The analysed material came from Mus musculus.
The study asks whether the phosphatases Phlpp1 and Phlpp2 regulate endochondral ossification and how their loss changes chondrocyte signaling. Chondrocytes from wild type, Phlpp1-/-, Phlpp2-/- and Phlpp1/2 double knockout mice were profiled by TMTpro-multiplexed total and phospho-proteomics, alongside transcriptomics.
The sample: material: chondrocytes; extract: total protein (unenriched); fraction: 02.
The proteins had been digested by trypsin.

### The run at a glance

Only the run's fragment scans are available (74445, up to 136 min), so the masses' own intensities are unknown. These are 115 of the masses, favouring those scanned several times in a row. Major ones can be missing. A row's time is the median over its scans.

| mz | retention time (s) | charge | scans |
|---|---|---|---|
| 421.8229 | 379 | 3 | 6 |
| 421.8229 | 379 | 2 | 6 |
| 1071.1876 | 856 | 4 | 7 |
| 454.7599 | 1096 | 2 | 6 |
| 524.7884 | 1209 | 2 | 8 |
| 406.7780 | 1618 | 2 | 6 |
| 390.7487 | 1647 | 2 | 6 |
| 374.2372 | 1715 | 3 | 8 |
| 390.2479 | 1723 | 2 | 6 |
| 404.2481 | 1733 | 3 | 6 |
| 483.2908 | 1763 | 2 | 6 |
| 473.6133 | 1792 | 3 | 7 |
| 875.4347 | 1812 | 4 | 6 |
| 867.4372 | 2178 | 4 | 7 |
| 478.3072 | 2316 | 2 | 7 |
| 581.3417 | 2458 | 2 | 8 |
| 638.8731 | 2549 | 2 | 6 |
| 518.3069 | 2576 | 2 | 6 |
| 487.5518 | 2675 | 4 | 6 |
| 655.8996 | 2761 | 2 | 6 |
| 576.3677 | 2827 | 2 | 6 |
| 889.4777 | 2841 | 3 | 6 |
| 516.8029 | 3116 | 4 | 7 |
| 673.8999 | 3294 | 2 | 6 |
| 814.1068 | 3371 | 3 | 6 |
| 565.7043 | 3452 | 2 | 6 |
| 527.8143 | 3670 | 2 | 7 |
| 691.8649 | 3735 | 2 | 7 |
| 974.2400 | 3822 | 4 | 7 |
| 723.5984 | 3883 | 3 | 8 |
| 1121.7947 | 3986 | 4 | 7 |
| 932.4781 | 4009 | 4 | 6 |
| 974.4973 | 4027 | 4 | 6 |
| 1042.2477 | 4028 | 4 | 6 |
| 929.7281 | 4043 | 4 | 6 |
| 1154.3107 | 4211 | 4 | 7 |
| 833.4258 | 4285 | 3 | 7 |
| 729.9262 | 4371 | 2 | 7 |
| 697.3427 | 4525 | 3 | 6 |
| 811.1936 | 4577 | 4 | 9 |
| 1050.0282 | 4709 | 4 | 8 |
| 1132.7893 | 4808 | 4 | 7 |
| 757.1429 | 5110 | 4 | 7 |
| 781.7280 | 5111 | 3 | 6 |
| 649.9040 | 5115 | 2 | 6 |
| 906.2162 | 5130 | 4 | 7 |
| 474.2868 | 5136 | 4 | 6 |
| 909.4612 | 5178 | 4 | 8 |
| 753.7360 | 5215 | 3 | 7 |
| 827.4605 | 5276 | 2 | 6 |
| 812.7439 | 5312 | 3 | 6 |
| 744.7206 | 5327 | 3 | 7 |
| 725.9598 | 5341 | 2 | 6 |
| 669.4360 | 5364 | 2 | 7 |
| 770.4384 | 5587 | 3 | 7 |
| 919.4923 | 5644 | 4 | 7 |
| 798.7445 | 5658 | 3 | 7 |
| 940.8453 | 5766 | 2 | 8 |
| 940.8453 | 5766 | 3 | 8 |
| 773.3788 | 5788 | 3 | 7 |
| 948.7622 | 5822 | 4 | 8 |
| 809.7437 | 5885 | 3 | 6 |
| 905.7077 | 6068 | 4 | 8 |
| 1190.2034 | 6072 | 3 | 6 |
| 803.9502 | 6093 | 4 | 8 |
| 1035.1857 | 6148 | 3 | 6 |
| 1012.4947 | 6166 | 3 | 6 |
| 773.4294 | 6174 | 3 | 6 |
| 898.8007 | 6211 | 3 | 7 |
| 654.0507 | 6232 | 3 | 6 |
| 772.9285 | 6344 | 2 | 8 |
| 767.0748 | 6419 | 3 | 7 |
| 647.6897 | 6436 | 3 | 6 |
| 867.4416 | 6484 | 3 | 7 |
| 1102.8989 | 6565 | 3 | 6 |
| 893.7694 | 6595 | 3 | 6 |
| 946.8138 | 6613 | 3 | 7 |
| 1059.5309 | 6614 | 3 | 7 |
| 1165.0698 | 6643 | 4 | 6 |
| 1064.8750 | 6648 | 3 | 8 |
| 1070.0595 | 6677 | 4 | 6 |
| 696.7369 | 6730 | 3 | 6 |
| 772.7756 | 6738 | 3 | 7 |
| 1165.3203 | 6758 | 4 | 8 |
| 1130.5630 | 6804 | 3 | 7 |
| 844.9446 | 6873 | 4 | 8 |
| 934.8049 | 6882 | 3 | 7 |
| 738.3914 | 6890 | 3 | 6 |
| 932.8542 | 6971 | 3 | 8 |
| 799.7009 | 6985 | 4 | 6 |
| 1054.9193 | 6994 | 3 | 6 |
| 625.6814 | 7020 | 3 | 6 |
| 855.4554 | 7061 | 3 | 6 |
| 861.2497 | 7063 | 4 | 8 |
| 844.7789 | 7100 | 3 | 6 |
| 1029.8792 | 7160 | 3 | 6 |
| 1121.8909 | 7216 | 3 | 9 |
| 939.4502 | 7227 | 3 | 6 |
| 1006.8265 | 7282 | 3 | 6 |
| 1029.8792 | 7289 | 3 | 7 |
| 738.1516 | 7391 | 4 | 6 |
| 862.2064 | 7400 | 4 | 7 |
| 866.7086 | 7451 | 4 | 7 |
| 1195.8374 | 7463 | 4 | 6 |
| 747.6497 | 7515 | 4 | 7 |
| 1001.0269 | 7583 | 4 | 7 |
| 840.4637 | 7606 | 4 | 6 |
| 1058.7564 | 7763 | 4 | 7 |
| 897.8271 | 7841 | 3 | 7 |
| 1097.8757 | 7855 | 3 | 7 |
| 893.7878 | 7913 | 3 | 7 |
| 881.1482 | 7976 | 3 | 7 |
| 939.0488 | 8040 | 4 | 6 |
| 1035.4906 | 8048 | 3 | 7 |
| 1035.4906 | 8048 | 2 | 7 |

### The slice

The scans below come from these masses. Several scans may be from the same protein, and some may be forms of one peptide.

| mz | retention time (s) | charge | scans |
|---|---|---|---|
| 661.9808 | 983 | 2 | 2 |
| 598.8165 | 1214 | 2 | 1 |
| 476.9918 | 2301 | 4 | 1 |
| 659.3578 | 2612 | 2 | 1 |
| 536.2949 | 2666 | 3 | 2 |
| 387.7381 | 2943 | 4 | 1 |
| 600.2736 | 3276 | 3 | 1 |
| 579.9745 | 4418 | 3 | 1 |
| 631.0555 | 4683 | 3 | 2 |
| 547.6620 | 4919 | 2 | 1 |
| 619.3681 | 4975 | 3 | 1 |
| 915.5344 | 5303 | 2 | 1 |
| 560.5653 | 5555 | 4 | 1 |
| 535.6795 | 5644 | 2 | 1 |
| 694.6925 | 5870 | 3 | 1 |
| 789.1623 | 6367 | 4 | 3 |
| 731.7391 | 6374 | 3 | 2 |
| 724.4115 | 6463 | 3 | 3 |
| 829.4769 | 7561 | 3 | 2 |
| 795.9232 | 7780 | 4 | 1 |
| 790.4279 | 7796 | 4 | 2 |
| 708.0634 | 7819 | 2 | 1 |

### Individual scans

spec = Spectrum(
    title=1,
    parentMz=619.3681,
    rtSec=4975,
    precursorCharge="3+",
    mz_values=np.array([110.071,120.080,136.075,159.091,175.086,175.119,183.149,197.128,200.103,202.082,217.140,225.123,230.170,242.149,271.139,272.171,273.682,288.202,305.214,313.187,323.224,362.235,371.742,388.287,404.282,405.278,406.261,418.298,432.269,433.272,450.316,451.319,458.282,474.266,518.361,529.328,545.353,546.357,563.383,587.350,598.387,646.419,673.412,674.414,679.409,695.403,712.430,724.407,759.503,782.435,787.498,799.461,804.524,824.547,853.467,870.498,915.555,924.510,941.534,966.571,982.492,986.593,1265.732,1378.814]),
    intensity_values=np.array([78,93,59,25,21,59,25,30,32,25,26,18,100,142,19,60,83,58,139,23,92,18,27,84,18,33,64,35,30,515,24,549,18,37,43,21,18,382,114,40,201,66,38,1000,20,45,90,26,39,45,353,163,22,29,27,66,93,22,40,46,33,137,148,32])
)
Best match: [TMTpro]-QLQLQAASNFK[TMTpro]
Match confidence: firm, 99%
From: Casein kinase II subunit beta (Csnk2b, P67871)
Annotated peaks: 674.414 b(3), 451.319 y(1), 433.272 b(1), 546.357 b(2), 787.498 b(4), 598.387 y(2), 799.461 y(4), 242.149 internal LQ, 305.214 intact tag, 986.593 b(6), 120.080 F immonium, 915.555 b(5), 712.430 y(3), 646.419 a(3), 870.498 y(5), 695.403 y(3)-NH3, 782.435 y(4)-NH3, 518.361 a(2), 941.534 y(6), 759.503 a(4), 405.278 a(1), 200.103 internal QA, 853.467 y(5)-NH3, 202.082 internal SN, 313.187 internal LQA, 924.510 y(6)-NH3, 529.328 b(2)-NH3, 271.139 internal QAA

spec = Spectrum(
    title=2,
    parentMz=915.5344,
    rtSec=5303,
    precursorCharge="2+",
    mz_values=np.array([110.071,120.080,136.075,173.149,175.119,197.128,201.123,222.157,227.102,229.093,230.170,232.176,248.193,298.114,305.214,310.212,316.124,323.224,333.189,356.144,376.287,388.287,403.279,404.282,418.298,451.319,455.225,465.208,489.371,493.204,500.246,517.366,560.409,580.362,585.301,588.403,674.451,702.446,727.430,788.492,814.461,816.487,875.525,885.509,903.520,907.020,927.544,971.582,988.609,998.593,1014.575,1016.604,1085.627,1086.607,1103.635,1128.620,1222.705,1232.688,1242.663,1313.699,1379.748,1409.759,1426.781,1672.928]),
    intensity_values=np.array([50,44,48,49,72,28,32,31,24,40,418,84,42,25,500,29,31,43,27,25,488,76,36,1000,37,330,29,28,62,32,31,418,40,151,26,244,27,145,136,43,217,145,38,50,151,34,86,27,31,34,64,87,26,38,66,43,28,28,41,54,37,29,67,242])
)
Best match: [TMTpro]-VLANNSLSFEK[TMTpro]
Match confidence: firm, 99%
From: Signal recognition particle subunit SRP72 (Srp72, F8VQC1)
Annotated peaks: 404.282 b(1), 305.214 intact tag, 376.287 a(1), 517.366 b(2), 451.319 y(1), 588.403 b(3), 814.461 y(4), 580.362 y(2), 903.520 b(6), 816.487 b(5), 702.446 b(4), 727.430 y(3), 1016.604 b(7), 927.544 y(5), 1426.781 y(10), 1103.635 b(8), 1014.575 y(6), 489.371 a(2), 1313.699 y(9), 885.509 b(6)-H2O, 120.080 F immonium, 1128.620 y(7), 788.492 a(5), 1242.663 y(8), 229.093 internal NN, 560.409 a(3), 875.525 a(6), 1086.607 b(8)-NH3, 1379.748 b(10), 998.593 b(7)-H2O, 907.020 precursor-NH3 2+, 201.123 internal SL, 988.609 a(7), 316.124 internal NNS, 1409.759 y(10)-NH3, 1232.688 b(9)-H2O, 674.451 a(4), 1085.627 b(8)-H2O, 298.114 internal NNS-H2O

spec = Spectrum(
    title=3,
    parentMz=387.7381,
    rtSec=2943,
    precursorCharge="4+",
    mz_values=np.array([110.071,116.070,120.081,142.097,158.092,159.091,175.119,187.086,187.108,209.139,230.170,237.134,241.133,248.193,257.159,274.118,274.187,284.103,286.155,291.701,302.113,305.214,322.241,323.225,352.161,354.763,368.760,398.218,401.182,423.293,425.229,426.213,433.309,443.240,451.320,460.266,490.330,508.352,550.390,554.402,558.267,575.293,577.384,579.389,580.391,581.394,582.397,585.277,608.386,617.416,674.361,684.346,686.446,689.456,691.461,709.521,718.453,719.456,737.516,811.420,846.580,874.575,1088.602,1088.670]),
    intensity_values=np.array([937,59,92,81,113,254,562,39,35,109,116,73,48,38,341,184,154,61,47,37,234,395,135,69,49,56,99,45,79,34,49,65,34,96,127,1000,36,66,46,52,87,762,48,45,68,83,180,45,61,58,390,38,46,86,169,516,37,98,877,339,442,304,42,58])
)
Best match: [TMTpro]-K[TMTpro]HVDWVR
Match confidence: firm, 99%
From: Adenylyl cyclase-associated protein 1 (Cap1, P40124)
Annotated peaks: 460.266 y(3), 110.071 H immonium, 737.516 b(1), 575.293 y(4), 175.119 y(1), 709.521 a(1), 846.580 a(2), 305.214 intact tag, 674.361 y(5), 257.159 y(2)-NH3, 811.420 y(6), 874.575 b(2), 159.091 W immonium, 302.113 internal DW, 274.118 internal DW-CO, 274.187 y(2), 158.092 y(1)-NH3, 209.139 internal HV-CO, 443.240 y(3)-NH3, 558.267 y(4)-NH3, 401.182 internal VDW, 237.134 internal HV, 1088.670 b(4), 352.161 internal HVD, 286.155 internal WV

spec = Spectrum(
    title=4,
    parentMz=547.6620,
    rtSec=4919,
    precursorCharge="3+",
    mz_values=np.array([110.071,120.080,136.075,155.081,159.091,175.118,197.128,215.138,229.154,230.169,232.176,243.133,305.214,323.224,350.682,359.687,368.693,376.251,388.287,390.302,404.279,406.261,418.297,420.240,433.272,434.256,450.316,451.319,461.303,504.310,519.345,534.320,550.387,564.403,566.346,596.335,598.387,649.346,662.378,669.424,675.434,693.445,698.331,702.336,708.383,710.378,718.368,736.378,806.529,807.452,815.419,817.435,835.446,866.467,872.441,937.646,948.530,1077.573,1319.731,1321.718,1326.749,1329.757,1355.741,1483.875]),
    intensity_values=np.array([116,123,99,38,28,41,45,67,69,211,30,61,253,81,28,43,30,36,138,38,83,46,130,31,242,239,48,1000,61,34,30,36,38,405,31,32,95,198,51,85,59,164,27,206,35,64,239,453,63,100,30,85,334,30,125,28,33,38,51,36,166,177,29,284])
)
Best match: [TMTpro]-QTDSVLELK[TMTpro]
Match confidence: firm, 99%
From: Conserved oligomeric Golgi complex subunit 3 (Cog3, Q8CI04)
Annotated peaks: 451.319 y(1), 736.378 b(4), 564.403 y(2), 835.446 b(5), 305.214 intact tag, 433.272 b(1), 718.368 b(4)-H2O, 649.346 b(3), 693.445 y(3), 807.452 a(5), 817.435 b(5)-H2O, 215.138 internal LE-CO, 806.529 y(4), 243.133 internal LE, 675.434 y(3)-H2O, 1077.573 b(7), 534.320 b(2), 708.383 a(4), 948.530 b(6)

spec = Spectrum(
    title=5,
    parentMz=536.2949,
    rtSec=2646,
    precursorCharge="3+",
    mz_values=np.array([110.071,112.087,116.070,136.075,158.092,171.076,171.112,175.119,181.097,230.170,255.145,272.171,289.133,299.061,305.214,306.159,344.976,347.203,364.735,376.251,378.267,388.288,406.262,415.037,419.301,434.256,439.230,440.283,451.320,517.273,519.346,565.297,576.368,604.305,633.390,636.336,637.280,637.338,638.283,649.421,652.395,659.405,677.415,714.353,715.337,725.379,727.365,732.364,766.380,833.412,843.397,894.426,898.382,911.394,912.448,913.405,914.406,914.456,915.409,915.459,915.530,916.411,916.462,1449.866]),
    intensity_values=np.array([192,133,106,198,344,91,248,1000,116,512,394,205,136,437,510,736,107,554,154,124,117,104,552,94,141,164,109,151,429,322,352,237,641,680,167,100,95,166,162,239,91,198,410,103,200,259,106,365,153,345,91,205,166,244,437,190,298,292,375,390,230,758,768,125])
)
Best match: [TMTpro]-TLGTPTQSGSTPR
Match confidence: firm, 99%
From: Nucleoporin NUP35 (Nup35, Q8R4R6)
Annotated peaks: 175.119 y(1), 604.305 y(6), 576.368 b(3), 406.262 b(1), 305.214 intact tag, 912.448 y(9)-H2O, 677.415 b(4), 255.145 y(2)-NH3, 732.364 y(7), 519.346 b(2), 833.412 y(8), 158.092 y(1)-NH3, 517.273 y(5), 649.421 a(4), 272.171 y(2), 715.337 y(7)-NH3, 659.405 b(4)-H2O, 112.087 R-NH3 immonium, 378.267 a(1), 714.353 y(7)-H2O

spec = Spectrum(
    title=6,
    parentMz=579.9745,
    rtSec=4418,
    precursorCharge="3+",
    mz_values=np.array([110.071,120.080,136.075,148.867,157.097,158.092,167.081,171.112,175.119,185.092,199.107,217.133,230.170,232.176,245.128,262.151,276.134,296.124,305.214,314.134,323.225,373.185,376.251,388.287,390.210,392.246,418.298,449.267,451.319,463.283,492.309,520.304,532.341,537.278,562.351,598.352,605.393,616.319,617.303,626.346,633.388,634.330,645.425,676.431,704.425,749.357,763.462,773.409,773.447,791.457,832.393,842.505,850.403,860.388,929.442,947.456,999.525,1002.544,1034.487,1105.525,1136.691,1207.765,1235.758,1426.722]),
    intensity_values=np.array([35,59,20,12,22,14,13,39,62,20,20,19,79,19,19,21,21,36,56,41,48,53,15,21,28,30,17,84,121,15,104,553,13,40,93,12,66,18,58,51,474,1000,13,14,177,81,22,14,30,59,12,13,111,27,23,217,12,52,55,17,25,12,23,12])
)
Best match: [TMTpro]-SGALASPTDPFQSR
Match confidence: firm, 99%
From: E3 ubiquitin-protein ligase TRIM47 (Trim47, Q8C0E3)
Annotated peaks: 634.330 y(5), 520.304 b(3), 633.388 b(4), 947.456 y(8), 704.425 b(5), 850.403 y(7), 492.309 a(3), 449.267 b(2), 749.357 y(6), 605.393 a(4), 175.119 y(1), 791.457 b(6), 120.080 F immonium, 617.303 y(5)-NH3, 305.214 intact tag, 1034.487 y(9), 373.185 y(3)-NH3, 314.134 internal PTD, 537.278 y(4), 171.112 internal PT-CO, 296.124 internal PTD-H2O, 392.246 b(1), 773.447 b(6)-H2O, 390.210 y(3), 929.442 y(8)-H2O, 763.462 a(6), 157.097 internal SP-CO, 262.151 y(2), 276.134 internal FQ, 199.107 internal PT, 185.092 internal SP, 245.128 internal PF, 217.133 internal PF-CO, 616.319 y(5)-H2O, 1105.525 y(10), 676.431 a(5), 158.092 y(1)-NH3, 167.081 internal SP-H2O, 832.393 y(7)-H2O

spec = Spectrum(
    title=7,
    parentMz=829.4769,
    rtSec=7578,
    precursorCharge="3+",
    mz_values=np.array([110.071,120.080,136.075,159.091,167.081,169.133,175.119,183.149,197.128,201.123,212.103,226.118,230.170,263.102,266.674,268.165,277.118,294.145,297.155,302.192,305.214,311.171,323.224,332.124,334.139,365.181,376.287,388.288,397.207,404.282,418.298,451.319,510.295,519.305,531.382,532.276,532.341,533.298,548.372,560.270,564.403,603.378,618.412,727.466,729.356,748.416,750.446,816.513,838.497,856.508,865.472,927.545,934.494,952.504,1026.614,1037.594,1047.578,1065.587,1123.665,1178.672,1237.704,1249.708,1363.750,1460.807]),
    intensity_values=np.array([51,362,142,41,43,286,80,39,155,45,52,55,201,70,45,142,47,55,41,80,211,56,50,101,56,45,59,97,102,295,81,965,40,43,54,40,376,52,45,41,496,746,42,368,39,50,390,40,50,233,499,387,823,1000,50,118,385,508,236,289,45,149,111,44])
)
Best match: [TMTpro]-VQAFDSLLANPVAEYLK[TMTpro]
Match confidence: firm, 99%
From: Adenylyl cyclase-associated protein 1 (Cap1, P40124)
Annotated peaks: 952.504 b(6), 451.319 y(1), 934.494 b(6)-H2O, 603.378 b(3), 1065.587 b(7), 865.472 b(5), 564.403 y(2), 750.446 b(4), 927.545 y(5), 1047.578 b(7)-H2O, 532.341 b(2), 727.466 y(3), 120.080 F immonium, 404.282 b(1), 1178.672 b(8), 169.133 internal PV-CO, 1123.665 y(7), 856.508 y(4), 305.214 intact tag, 197.128 internal PV, 1249.708 b(9), 268.165 internal PVA, 136.075 Y immonium, 1037.594 a(7), 1363.750 b(10), 397.207 internal PVAE, 263.102 internal FD, 376.287 a(1), 334.139 internal AFD, 311.171 internal NPV, 212.103 internal NP, 1026.614 y(6), 838.497 y(4)-H2O, 1237.704 y(8), 201.123 internal SL, 1460.807 b(11), 560.270 internal PVAEY

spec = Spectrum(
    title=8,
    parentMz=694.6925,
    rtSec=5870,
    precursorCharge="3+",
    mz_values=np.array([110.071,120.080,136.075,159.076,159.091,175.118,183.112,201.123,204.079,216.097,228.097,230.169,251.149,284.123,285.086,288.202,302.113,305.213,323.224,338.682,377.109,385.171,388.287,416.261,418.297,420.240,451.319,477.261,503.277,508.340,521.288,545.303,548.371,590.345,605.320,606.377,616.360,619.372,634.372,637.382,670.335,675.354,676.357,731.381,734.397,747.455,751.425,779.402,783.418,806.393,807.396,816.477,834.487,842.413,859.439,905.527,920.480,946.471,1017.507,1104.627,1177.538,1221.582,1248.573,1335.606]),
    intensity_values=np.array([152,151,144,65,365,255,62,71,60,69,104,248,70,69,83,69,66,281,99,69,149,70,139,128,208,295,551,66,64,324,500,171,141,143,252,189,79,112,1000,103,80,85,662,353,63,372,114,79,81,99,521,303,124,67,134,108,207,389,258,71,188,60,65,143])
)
Best match: [TMTpro]-DTLISAC[Carbamidomethyl]ASQWEQLR
Match confidence: firm, 99%
From: E3 ubiquitin-protein ligase TRIM47 (Trim47, Q8C0E3)
Annotated peaks: 634.372 b(3), 521.288 b(2), 946.471 y(7), 747.455 b(4), 159.091 W immonium, 731.381 y(5), 816.477 b(5)-H2O, 420.240 b(1), 305.213 intact tag, 1017.507 y(8), 175.118 y(1), 606.377 a(3), 1177.538 y(9), 545.303 y(4), 1335.606 y(11), 859.439 y(6), 416.261 y(3), 834.487 b(5), 905.527 b(6), 616.360 b(3)-H2O, 201.123 internal IS, 288.202 y(2), 216.097 internal SQ, 842.413 y(6)-NH3, 1248.573 y(10), 159.076 internal SA, 503.277 b(2)-H2O, 183.112 internal IS-H2O

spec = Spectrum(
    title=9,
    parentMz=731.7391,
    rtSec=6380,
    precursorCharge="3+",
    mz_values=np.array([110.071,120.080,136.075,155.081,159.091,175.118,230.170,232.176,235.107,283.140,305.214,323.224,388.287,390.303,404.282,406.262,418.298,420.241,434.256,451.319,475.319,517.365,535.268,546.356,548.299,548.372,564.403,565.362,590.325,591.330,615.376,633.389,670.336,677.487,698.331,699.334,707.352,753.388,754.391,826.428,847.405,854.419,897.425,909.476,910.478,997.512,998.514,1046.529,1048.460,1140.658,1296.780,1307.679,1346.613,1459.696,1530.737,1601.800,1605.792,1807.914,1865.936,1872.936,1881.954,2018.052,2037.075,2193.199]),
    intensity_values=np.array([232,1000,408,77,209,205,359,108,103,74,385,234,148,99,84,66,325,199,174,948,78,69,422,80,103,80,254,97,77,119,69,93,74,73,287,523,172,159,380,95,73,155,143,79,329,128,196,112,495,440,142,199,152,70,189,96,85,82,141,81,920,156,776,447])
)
Best match: [TMTpro]-ENAYDLEANLAVLK[TMTpro] plus a sodium ion in place of a proton (+21.982 Da), site not determined
Match confidence: good, 90%
From: Eukaryotic translation initiation factor 3 subunit K (Eif3k, Q9DBZ5)
Annotated peaks: 451.319 y(1), 2193.199 precursor, 136.075 Y immonium, 305.214 intact tag, 564.403 y(2), 1530.737 b(11), 434.256 b(1), 1346.613 b(9), 897.425 b(5), 1296.780 y(9), 548.299 b(2), 1459.696 b(10), 406.262 a(1)

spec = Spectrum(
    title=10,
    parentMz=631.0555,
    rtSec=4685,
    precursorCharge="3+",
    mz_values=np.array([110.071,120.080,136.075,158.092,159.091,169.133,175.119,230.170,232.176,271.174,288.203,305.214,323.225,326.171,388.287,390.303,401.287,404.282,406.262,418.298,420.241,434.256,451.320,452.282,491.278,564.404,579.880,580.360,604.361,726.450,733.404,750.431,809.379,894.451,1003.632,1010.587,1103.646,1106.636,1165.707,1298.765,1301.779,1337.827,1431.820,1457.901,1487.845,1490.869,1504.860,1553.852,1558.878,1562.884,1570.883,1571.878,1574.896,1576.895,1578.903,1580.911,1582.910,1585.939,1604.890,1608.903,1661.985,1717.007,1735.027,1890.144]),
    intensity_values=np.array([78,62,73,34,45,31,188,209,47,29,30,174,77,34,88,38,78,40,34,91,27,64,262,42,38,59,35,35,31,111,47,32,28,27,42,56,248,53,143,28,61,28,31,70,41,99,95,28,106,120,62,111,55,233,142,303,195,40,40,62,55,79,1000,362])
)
Best match: [TMTpro]-EGLEK[TMTpro]PVEIIR
Match confidence: firm, 99%
From: Probable ATP-dependent RNA helicase DDX20 (Ddx20, Q9JJY4)
Annotated peaks: 175.119 y(1), 305.214 intact tag, 1165.707 b(5), 726.450 y(6), 1490.869 b(8), 401.287 y(3), 1457.901 y(10), 434.256 b(1), 733.404 b(4), 1585.939 b(9)-H2O, 491.278 b(2), 579.880 y(7) 2+, 158.092 y(1)-NH3, 406.262 a(1), 604.361 b(3), 288.203 y(2), 271.174 y(2)-NH3

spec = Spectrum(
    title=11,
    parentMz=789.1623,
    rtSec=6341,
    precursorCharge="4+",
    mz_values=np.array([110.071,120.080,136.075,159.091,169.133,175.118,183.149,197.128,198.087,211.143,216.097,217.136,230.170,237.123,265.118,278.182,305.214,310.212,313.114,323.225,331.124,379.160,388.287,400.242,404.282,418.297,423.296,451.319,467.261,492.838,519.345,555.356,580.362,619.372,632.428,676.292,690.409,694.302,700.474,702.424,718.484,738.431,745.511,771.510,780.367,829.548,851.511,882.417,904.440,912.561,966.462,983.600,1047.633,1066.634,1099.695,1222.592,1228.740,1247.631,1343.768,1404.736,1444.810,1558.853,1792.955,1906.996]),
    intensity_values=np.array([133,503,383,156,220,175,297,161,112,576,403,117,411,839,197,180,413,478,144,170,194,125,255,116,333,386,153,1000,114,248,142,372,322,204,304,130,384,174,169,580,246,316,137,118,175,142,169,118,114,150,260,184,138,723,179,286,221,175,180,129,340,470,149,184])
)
Best match: TYNTDVPLVLMNSFNTDEDTK[TMTpro]K[TMTpro]
Match confidence: firm, 99%
From: UTP--glucose-1-phosphate uridylyltransferase (Ugp2, Q91ZJ5)
Annotated peaks: 451.319 y(1), 237.123 a(2), 120.080 F immonium, 310.212 internal VPL, 1558.853 y(8), 305.214 intact tag, 136.075 Y immonium, 1444.810 y(7), 492.838 y(3) 2+, 1228.740 y(5), 265.118 b(2), 331.124 internal NTD, 1906.996 y(11), 1343.768 y(6), 1099.695 y(4), 1247.631 b(11), 694.302 b(6), 423.296 internal PLVL, 1792.955 y(10), 313.114 internal NTD-H2O, 676.292 b(6)-H2O, 379.160 b(3), 904.440 b(8)

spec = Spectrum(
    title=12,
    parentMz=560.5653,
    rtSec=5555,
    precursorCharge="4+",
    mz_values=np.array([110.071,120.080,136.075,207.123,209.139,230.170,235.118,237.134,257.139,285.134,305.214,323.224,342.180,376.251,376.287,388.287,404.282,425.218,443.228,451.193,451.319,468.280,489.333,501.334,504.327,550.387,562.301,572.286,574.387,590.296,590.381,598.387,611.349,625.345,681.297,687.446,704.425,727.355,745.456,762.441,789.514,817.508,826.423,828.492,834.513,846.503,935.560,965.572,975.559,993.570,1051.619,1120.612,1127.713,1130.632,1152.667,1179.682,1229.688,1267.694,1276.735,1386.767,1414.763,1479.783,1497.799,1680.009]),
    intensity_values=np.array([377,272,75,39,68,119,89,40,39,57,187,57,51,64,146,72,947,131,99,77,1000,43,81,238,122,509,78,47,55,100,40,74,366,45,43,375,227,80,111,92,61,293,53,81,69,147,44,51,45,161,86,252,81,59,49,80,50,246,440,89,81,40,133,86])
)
Best match: [TMTpro]-ALTNLPHTDFTLC[Carbamidomethyl]K[TMTpro]
Match confidence: firm, 99%
From: Eukaryotic translation initiation factor 3 subunit K (Eif3k, Q9DBZ5)
Annotated peaks: 451.319 y(1), 110.071 H immonium, 611.349 y(2), 817.508 b(5), 120.080 F immonium, 1267.694 b(9), 704.425 b(4), 305.214 intact tag, 1497.799 b(11)-H2O, 1386.767 a(10), 1051.619 b(7), 1414.763 b(10), 489.333 b(2), 451.193 internal PHTD, 376.251 b(1), 789.514 a(5), 1152.667 b(8), 625.345 b(9)-H2O 2+, 590.381 b(3)
Another precursor seems to contribute: [TMTpro]-VPPFTFHVK[TMTpro] (3+), giving 501.334 b(2), 550.387 y(2), 598.387 b(3), 687.446 y(3), 745.456 b(4), 834.513 y(4), 846.503 b(5), 935.560 y(5), 993.570 b(6), 1130.632 b(7), 1179.682 y(7), 1276.735 y(8)

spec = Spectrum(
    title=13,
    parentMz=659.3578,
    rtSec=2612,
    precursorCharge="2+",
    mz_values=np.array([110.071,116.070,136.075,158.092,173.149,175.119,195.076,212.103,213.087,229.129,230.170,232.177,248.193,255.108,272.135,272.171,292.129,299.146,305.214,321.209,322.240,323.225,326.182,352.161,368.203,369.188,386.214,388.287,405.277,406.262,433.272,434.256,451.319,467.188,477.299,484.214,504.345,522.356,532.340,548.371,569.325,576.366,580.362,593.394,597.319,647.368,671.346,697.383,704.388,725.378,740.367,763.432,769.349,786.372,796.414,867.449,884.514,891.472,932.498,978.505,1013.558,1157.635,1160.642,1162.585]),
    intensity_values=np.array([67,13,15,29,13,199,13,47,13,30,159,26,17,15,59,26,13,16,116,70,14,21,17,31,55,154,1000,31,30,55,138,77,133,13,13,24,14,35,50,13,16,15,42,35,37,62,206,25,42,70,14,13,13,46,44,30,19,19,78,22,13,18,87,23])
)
Best match: [TMTpro]-QVN[Deamidated]GIDPNR
Match confidence: firm, 99%
From: Syntaxin-binding protein 6 (Stxbp6, Q8R3T5)
Annotated peaks: 386.214 y(3), 671.346 y(6), 175.119 y(1), 369.188 y(3)-NH3, 433.272 b(1), 305.214 intact tag, 932.498 b(6), 647.368 b(3), 272.135 y(2)-NH3, 368.203 y(3)-H2O, 532.340 b(2), 212.103 internal PN, 786.372 y(7), 704.388 b(4), 405.277 a(1), 158.092 y(1)-NH3, 484.214 y(4)-NH3, 504.345 a(2), 213.087 internal DP, 769.349 y(7)-NH3

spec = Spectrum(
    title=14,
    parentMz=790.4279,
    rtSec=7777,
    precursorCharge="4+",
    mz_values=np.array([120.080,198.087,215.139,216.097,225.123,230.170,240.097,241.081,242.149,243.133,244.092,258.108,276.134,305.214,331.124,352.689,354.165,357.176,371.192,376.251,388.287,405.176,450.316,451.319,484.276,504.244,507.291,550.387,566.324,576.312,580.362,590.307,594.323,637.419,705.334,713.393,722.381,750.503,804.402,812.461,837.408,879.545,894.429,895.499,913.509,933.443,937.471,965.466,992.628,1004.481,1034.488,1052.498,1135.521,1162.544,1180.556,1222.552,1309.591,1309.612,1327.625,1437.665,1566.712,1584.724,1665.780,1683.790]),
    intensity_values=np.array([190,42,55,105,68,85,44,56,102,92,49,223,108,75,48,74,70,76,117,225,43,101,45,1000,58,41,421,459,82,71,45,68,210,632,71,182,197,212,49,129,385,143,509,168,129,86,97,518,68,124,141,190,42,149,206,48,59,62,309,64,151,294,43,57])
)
Best match: [TMTpro]-AMSQDGASQFQEVILQELELSVK[TMTpro]
Match confidence: firm, 99%
From: UTP--glucose-1-phosphate uridylyltransferase (Ugp2, Q91ZJ5)
Annotated peaks: 451.319 y(1), 637.419 y(3), 965.466 b(7), 894.429 b(6), 550.387 y(2), 507.291 b(2), 837.408 b(5), 1327.625 b(10), 1584.724 b(12), 376.251 b(1), 258.108 internal QE, 750.503 y(4), 594.323 b(3), 1180.556 b(9), 722.381 b(4), 120.080 F immonium, 1052.498 b(8), 1566.712 b(12)-H2O, 1162.544 b(9)-H2O, 879.545 y(5), 1034.488 b(8)-H2O, 371.192 internal LQE, 276.134 internal QF, 216.097 internal SQ, 242.149 internal LQ, 405.176 internal FQE, 937.471 a(7), 243.133 internal EL, 566.324 a(3), 357.176 internal QEV, 305.214 intact tag, 576.312 b(3)-H2O, 992.628 y(6), 225.123 internal EL-H2O, 1437.665 b(11)-H2O, 1309.612 b(10)-H2O, 484.276 internal ILQE, 1683.790 b(13), 215.139 internal EL-CO, 244.092 internal QD, 331.124 internal SQD, 240.097 internal QE-H2O, 1665.780 b(13)-H2O, 198.087 internal SQ-H2O, 504.244 internal FQEV

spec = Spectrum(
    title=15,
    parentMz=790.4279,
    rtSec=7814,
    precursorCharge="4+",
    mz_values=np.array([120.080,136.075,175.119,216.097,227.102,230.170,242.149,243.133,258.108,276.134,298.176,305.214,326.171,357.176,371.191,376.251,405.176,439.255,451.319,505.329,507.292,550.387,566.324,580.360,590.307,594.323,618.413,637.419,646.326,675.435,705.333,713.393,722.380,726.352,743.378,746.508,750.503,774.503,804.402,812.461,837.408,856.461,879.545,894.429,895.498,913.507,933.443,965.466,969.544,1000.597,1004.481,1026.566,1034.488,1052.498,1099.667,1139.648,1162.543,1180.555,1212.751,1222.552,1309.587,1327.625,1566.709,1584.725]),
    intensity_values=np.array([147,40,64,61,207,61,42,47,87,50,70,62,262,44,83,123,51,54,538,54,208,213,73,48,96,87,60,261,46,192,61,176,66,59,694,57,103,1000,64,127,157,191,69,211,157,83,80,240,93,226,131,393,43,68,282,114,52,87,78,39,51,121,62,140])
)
Same precursor as scan 14. Recurring here: scan 14's b(9), b(10), b(12), y(1), y(2), y(3), y(4) and y(5).
Best match: [TMTpro]-AMSQDGASQFQEVILQELELSVK[TMTpro]
Match confidence: firm, 99%
From: UTP--glucose-1-phosphate uridylyltransferase (Ugp2, Q91ZJ5)
Annotated peaks: 451.319 y(1), 637.419 y(3), 965.466 b(7), 550.387 y(2), 894.429 b(6), 507.292 b(2), 837.408 b(5), 120.080 F immonium, 1584.725 b(12), 376.251 b(1), 1327.625 b(10), 750.503 y(4), 1180.555 b(9), 594.323 b(3), 371.191 internal LQE, 566.324 a(3), 879.545 y(5), 1052.498 b(8), 722.380 b(4), 305.214 intact tag, 1566.709 b(12)-H2O, 216.097 internal GAS, 1162.543 b(9)-H2O, 405.176 internal FQE, 357.176 internal QEV, 1034.488 b(8)-H2O

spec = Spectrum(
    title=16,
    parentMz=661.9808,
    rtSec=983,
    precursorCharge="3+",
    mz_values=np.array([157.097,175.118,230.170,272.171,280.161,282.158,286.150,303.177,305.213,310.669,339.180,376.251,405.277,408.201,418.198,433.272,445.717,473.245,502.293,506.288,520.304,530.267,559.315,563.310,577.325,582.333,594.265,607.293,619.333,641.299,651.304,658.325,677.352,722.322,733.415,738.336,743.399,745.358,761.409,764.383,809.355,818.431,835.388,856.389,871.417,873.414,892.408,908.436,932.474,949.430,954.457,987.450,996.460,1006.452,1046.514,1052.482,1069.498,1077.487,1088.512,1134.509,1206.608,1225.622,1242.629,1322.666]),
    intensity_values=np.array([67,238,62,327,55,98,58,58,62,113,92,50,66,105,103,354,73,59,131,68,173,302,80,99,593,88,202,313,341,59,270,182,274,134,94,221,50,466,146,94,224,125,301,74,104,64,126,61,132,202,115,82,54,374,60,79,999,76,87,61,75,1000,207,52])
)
Best match: [TMTpro]-GSNNSAEGAGLTDNGC[Carbamidomethyl]R
Match confidence: fair, 70%
From: Telomerase-binding protein EST1A (Smg6, P61406), if the peptide is right
Annotated peaks: 677.352 b(4), 175.118 y(1), 563.310 b(3), 764.383 b(5), 305.213 intact tag

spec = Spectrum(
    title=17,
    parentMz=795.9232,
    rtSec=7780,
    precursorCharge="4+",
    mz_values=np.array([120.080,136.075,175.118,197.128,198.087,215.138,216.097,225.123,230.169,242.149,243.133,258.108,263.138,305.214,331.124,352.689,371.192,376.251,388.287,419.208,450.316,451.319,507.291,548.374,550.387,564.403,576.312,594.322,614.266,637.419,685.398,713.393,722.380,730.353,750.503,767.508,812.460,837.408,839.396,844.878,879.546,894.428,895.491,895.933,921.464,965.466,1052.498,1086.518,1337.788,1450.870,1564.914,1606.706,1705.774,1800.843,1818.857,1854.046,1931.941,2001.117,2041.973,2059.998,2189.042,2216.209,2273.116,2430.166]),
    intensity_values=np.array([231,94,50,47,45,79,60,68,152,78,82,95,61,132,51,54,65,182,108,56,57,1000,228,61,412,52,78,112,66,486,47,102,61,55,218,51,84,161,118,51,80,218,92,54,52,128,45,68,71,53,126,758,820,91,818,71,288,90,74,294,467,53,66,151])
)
Compared with scan 14, the neutral mass is about 21.98 Da heavier. The peaks in common include scan 14's b(6), b(7), b(8), y(1), y(2), y(3), y(4) and y(5). Moved by the same mass: that scan's b(12) to 1606.706, b(13) to 1705.774.
Best match: [TMTpro]-AMSQDGASQFQEVILQELELSVK[TMTpro], carrying a sodium ion in place of a proton (+21.982 Da) at an undetermined site
Match confidence: good, 90%
From: UTP--glucose-1-phosphate uridylyltransferase (Ugp2, Q91ZJ5)
Annotated peaks: 451.319 y(1), 1705.774 b(13), 1818.857 b(14), 1606.706 b(12), 637.419 y(3), 2189.042 b(17), 550.387 y(2), 2059.998 b(16), 1931.941 b(15), 120.080 F immonium, 507.291 b(2), 750.503 y(4), 894.428 b(6), 376.251 b(1), 837.408 b(5), 305.214 intact tag, 965.466 b(7), 594.322 b(3), 258.108 internal QE, 1800.843 b(14)-H2O, 2001.117 y(14), 243.133 internal EL, 879.546 y(5), 215.138 internal EL-CO, 242.149 internal LQ, 576.312 b(3)-H2O, 2041.973 b(16)-H2O, 1854.046 y(13), 225.123 internal EL-H2O, 371.192 internal LQE, 722.380 b(4), 216.097 internal SQ, 2216.209 y(16), 331.124 internal SQD, 198.087 internal SQ-H2O, 1052.498 b(8)

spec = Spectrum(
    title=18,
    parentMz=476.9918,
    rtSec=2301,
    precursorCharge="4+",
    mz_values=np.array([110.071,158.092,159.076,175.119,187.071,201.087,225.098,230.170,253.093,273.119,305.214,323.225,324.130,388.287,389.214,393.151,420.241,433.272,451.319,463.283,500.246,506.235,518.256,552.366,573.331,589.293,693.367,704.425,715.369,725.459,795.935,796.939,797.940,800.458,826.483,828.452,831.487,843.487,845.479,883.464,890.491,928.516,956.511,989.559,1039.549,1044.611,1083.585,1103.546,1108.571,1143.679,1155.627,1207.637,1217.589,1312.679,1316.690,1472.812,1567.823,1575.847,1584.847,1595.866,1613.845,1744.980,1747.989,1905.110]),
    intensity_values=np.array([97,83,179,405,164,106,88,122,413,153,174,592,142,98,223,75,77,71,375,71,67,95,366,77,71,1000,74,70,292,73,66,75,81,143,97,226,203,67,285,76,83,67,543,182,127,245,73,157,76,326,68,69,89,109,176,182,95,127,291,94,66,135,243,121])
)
Best match: [TMTpro]-DHASIQM[Oxidation]NVAEVDR
Match confidence: firm, 99%
From: Small ribosomal subunit protein eS21 (Rps21, Q9CQR2)
Annotated peaks: 589.293 y(5), 956.511 b(6), 175.119 y(1), 518.256 y(4), 715.369 b(4), 828.452 b(5), 389.214 y(3), 305.214 intact tag, 1103.546 b(7), 273.119 y(2)-NH3, 800.458 a(5), 1039.549 b(7)-CH4SO, 110.071 H immonium, 1217.589 b(8), 158.092 y(1)-NH3, 420.241 b(1), 500.246 y(4)-H2O, 928.516 a(6)

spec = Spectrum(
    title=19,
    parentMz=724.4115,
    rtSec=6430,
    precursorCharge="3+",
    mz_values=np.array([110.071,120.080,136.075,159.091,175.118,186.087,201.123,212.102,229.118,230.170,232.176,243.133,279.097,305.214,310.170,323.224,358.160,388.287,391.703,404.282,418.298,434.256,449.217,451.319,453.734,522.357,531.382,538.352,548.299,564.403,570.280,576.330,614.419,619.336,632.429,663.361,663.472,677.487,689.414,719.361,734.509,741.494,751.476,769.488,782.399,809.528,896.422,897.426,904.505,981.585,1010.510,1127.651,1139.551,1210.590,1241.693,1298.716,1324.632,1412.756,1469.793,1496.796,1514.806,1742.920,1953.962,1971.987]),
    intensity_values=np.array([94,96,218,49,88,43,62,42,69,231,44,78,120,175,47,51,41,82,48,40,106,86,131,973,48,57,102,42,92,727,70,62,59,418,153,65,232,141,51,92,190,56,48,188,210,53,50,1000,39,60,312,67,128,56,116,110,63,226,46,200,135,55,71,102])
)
Compared with scan 9, the neutral mass is about 21.98 Da lighter. Recurring here: scan 9's b(1), b(2), b(5), y(1) and y(2). Shifted by that mass: scan 9's b(9) to 1324.632.
Best match: [TMTpro]-ENAYDLEANLAVLK[TMTpro]
Match confidence: firm, 99%
From: Eukaryotic translation initiation factor 3 subunit K (Eif3k, Q9DBZ5)
Annotated peaks: 897.426 b(5), 451.319 y(1), 564.403 y(2), 619.336 b(3), 1010.510 b(6), 663.472 y(3), 136.075 Y immonium, 782.399 b(4), 734.509 y(4), 305.214 intact tag, 1139.551 b(7), 279.097 internal YD, 548.299 b(2), 434.256 b(1), 243.133 internal LE, 229.118 internal DL, 1324.632 b(9), 201.123 internal DL-CO, 1210.590 b(8), 186.087 internal NA, 358.160 internal DLE
Another precursor seems to contribute: [TMTpro]-IITHPNFNGNTLDNDIMLIK[TMTpro] (4+), giving 531.382 b(2), 632.429 b(3), 677.487 y(3), 769.488 b(4), 1127.651 b(7), 1241.693 b(8), 1298.716 b(9), 1412.756 b(10)

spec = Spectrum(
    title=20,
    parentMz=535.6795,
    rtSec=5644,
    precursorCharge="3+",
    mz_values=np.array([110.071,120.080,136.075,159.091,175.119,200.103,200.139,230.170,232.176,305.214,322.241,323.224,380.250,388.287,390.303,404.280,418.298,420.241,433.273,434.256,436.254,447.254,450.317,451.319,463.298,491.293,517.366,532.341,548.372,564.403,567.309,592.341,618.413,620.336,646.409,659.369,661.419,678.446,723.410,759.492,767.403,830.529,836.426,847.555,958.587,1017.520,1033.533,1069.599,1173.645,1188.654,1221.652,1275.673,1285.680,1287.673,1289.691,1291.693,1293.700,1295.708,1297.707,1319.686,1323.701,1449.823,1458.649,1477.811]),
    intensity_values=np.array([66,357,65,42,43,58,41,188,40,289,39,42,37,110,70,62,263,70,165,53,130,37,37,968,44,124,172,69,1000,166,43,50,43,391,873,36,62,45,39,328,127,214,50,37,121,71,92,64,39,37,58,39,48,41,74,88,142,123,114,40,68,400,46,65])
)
Best match: [TMTpro]-LVEIAQVPK[TMTpro]
Match confidence: firm, 99%
From: UTP--glucose-1-phosphate uridylyltransferase (Ugp2, Q91ZJ5)
Annotated peaks: 548.372 y(2), 451.319 y(1), 646.409 b(3), 759.492 b(4), 305.214 intact tag, 418.298 b(1), 830.529 b(5), 517.366 b(2), 958.587 b(6), 390.303 a(1), 200.103 internal AQ, 618.413 a(3)

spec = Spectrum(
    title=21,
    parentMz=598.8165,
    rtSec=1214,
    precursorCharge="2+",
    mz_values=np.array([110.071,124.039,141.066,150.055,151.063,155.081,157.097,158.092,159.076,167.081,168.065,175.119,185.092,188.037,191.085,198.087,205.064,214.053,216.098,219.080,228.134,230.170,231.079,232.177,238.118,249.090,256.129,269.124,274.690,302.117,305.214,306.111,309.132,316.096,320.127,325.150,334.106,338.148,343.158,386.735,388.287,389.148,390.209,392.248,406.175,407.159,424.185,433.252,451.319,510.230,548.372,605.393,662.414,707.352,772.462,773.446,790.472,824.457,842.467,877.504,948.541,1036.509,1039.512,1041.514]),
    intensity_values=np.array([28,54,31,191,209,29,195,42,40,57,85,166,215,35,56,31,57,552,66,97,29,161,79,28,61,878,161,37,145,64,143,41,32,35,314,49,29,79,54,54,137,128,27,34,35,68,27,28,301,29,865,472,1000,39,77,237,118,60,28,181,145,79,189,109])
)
Best match: TM[Oxidation]ASQGGPK[TMTpro]
Match confidence: firm, 99%
From: Conserved oligomeric Golgi complex subunit 3 (Cog3, Q8CI04)
Annotated peaks: 662.414 y(4), 249.090 b(2), 548.372 y(2), 605.393 y(3), 320.127 b(3), 451.319 y(1), 773.446 y(5)-NH3, 185.092 b(2)-CH4SO, 877.504 y(6), 256.129 b(3)-CH4SO, 948.541 y(7), 305.214 intact tag, 389.148 b(4)-H2O, 790.472 y(5), 219.080 internal M[Oxidation]A, 231.079 b(2)-H2O, 407.159 b(4), 216.098 internal SQ, 302.117 b(3)-H2O, 191.085 internal M[Oxidation]A-CO, 343.158 b(4)-CH4SO, 306.111 internal M[Oxidation]AS, 159.076 internal AS, 198.087 internal SQ-H2O, 141.066 internal AS-H2O, 155.081 internal GP

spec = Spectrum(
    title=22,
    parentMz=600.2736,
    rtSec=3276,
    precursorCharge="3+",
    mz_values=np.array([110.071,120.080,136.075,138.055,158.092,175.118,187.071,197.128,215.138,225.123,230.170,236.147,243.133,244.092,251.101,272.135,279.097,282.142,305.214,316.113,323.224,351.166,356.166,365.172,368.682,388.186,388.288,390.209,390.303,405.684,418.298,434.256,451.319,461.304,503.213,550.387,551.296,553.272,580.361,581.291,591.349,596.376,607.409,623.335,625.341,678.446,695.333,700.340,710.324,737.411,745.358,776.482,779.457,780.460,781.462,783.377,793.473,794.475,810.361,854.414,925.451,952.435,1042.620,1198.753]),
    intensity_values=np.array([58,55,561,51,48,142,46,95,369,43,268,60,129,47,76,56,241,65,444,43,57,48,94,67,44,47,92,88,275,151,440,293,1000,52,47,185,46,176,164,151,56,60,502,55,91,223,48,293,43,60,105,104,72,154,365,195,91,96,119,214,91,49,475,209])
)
Best match: [TMTpro]-EM[Oxidation]NDAAM[Oxidation]FYTNR
Match confidence: firm, 99%
From: Adenylyl cyclase-associated protein 1 (Cap1, P40124)
Annotated peaks: 136.075 Y immonium, 305.214 intact tag, 434.256 b(1), 700.340 y(5), 854.414 y(7)-CH4SO, 783.377 y(6)-CH4SO, 553.272 y(4), 581.291 b(2), 175.118 y(1), 810.361 b(4), 925.451 y(8)-CH4SO, 390.209 y(3), 272.135 y(2)-NH3, 120.080 F immonium, 952.435 b(6), 695.333 b(3), 158.092 y(1)-NH3

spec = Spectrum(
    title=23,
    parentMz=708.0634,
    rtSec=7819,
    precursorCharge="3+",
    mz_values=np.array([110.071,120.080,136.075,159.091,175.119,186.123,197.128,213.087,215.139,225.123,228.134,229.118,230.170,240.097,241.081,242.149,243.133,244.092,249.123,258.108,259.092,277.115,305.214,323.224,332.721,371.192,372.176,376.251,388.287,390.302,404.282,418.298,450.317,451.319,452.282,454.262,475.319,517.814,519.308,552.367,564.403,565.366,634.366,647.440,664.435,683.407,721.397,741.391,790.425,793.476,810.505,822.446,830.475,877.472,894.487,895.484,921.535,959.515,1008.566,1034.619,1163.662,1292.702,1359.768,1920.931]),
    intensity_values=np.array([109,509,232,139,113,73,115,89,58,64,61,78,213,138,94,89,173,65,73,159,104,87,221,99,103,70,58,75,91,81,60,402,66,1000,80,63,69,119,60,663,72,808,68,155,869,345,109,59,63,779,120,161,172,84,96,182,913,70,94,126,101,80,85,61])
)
Best match: [TMTpro]-LFVEQLEEFMTK[TMTpro]
Match confidence: firm, 99%
From: a variant or close relative of Conserved oligomeric Golgi complex subunit 3 (Cog3, Q8CI04)
Annotated peaks: 451.319 y(1), 921.535 b(5), 664.435 b(3), 565.366 b(2), 793.476 b(4), 552.367 y(2), 120.080 F immonium, 418.298 b(1), 683.407 y(3), 305.214 intact tag, 243.133 internal LE, 830.475 y(4), 258.108 internal EQ, 240.097 internal EQ-H2O, 1034.619 b(6), 259.092 internal EE, 1163.662 b(7), 241.081 internal EE-H2O, 242.149 internal QL, 390.302 a(1), 1292.702 b(8), 229.118 internal VE, 371.192 internal EQL, 959.515 y(5), 225.123 internal LE-H2O, 215.139 internal LE-CO, 372.176 internal LEE

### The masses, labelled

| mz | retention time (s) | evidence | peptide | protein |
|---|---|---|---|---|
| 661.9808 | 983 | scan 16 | [TMTpro]-GSNNSAEGAGLTDNGC[Carbamidomethyl]R (uncertain) | Smg6, if the peptide is right |
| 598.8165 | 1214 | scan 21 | TM[Oxidation]ASQGGPK[TMTpro] | Cog3 |
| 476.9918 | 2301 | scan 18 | [TMTpro]-DHASIQM[Oxidation]NVAEVDR | Rps21 |
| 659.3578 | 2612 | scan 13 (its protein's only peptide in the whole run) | [TMTpro]-QVN[Deamidated]GIDPNR | Stxbp6 (rests on one peptide) |
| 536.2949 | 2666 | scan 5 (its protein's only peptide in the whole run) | [TMTpro]-TLGTPTQSGSTPR | Nup35 (rests on one peptide) |
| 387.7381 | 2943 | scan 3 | [TMTpro]-K[TMTpro]HVDWVR | Cap1 |
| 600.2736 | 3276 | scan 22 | [TMTpro]-EM[Oxidation]NDAAM[Oxidation]FYTNR | Cap1 |
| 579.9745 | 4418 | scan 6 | [TMTpro]-SGALASPTDPFQSR | Trim47 |
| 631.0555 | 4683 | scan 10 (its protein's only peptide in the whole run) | [TMTpro]-EGLEK[TMTpro]PVEIIR | Ddx20 (rests on one peptide) |
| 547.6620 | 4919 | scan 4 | [TMTpro]-QTDSVLELK[TMTpro] | Cog3 |
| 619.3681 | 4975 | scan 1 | [TMTpro]-QLQLQAASNFK[TMTpro] | Csnk2b |
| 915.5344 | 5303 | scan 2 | [TMTpro]-VLANNSLSFEK[TMTpro] | Srp72 |
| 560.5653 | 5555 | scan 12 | [TMTpro]-ALTNLPHTDFTLC[Carbamidomethyl]K[TMTpro] | Eif3k |
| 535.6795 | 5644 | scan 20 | [TMTpro]-LVEIAQVPK[TMTpro] | Ugp2 |
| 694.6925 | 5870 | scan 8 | [TMTpro]-DTLISAC[Carbamidomethyl]ASQWEQLR | Trim47 |
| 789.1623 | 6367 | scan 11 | TYNTDVPLVLMNSFNTDEDTK[TMTpro]K[TMTpro] | Ugp2 |
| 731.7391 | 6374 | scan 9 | [TMTpro]-ENAYDLEANLAVLK[TMTpro] plus a sodium ion in place of a proton (+21.982 Da), site not determined | Eif3k |
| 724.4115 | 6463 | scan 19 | [TMTpro]-ENAYDLEANLAVLK[TMTpro] | Eif3k |
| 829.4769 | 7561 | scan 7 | [TMTpro]-VQAFDSLLANPVAEYLK[TMTpro] | Cap1 |
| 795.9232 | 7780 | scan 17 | [TMTpro]-AMSQDGASQFQEVILQELELSVK[TMTpro] with a sodium ion in place of a proton (+21.982 Da); the site is not settled | Ugp2 |
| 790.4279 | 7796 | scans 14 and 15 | [TMTpro]-AMSQDGASQFQEVILQELELSVK[TMTpro] | Ugp2 |
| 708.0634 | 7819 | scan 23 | [TMTpro]-LFVEQLEEFMTK[TMTpro] | a variant or close relative of Cog3 |

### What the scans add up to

- Scans 3, 7 and 22: 3 peptides of Adenylyl cyclase-associated protein 1 (Cap1, P40124). These scans cover residues 43-59, 155-166 and 177-183 of its 474 residues.
- Scans 4, 21 and 23: 3 peptides of Conserved oligomeric Golgi complex subunit 3 (Cog3, Q8CI04) or of its close relatives.
- Scans 6 and 8: 2 peptides of E3 ubiquitin-protein ligase TRIM47 (Trim47, Q8C0E3). These scans cover residues 375-389 and 586-599 of its 641 residues.
- Scans 9, 12 and 19: 2 peptides of Eukaryotic translation initiation factor 3 subunit K (Eif3k, Q9DBZ5). These scans cover residues 39-52 and 73-86 of its 218 residues.
- Scans 11, 14, 15, 17 and 20: 3 peptides of UTP--glucose-1-phosphate uridylyltransferase (Ugp2, Q91ZJ5). These scans cover residues 11-33, 152-173 and 304-312 of its 508 residues.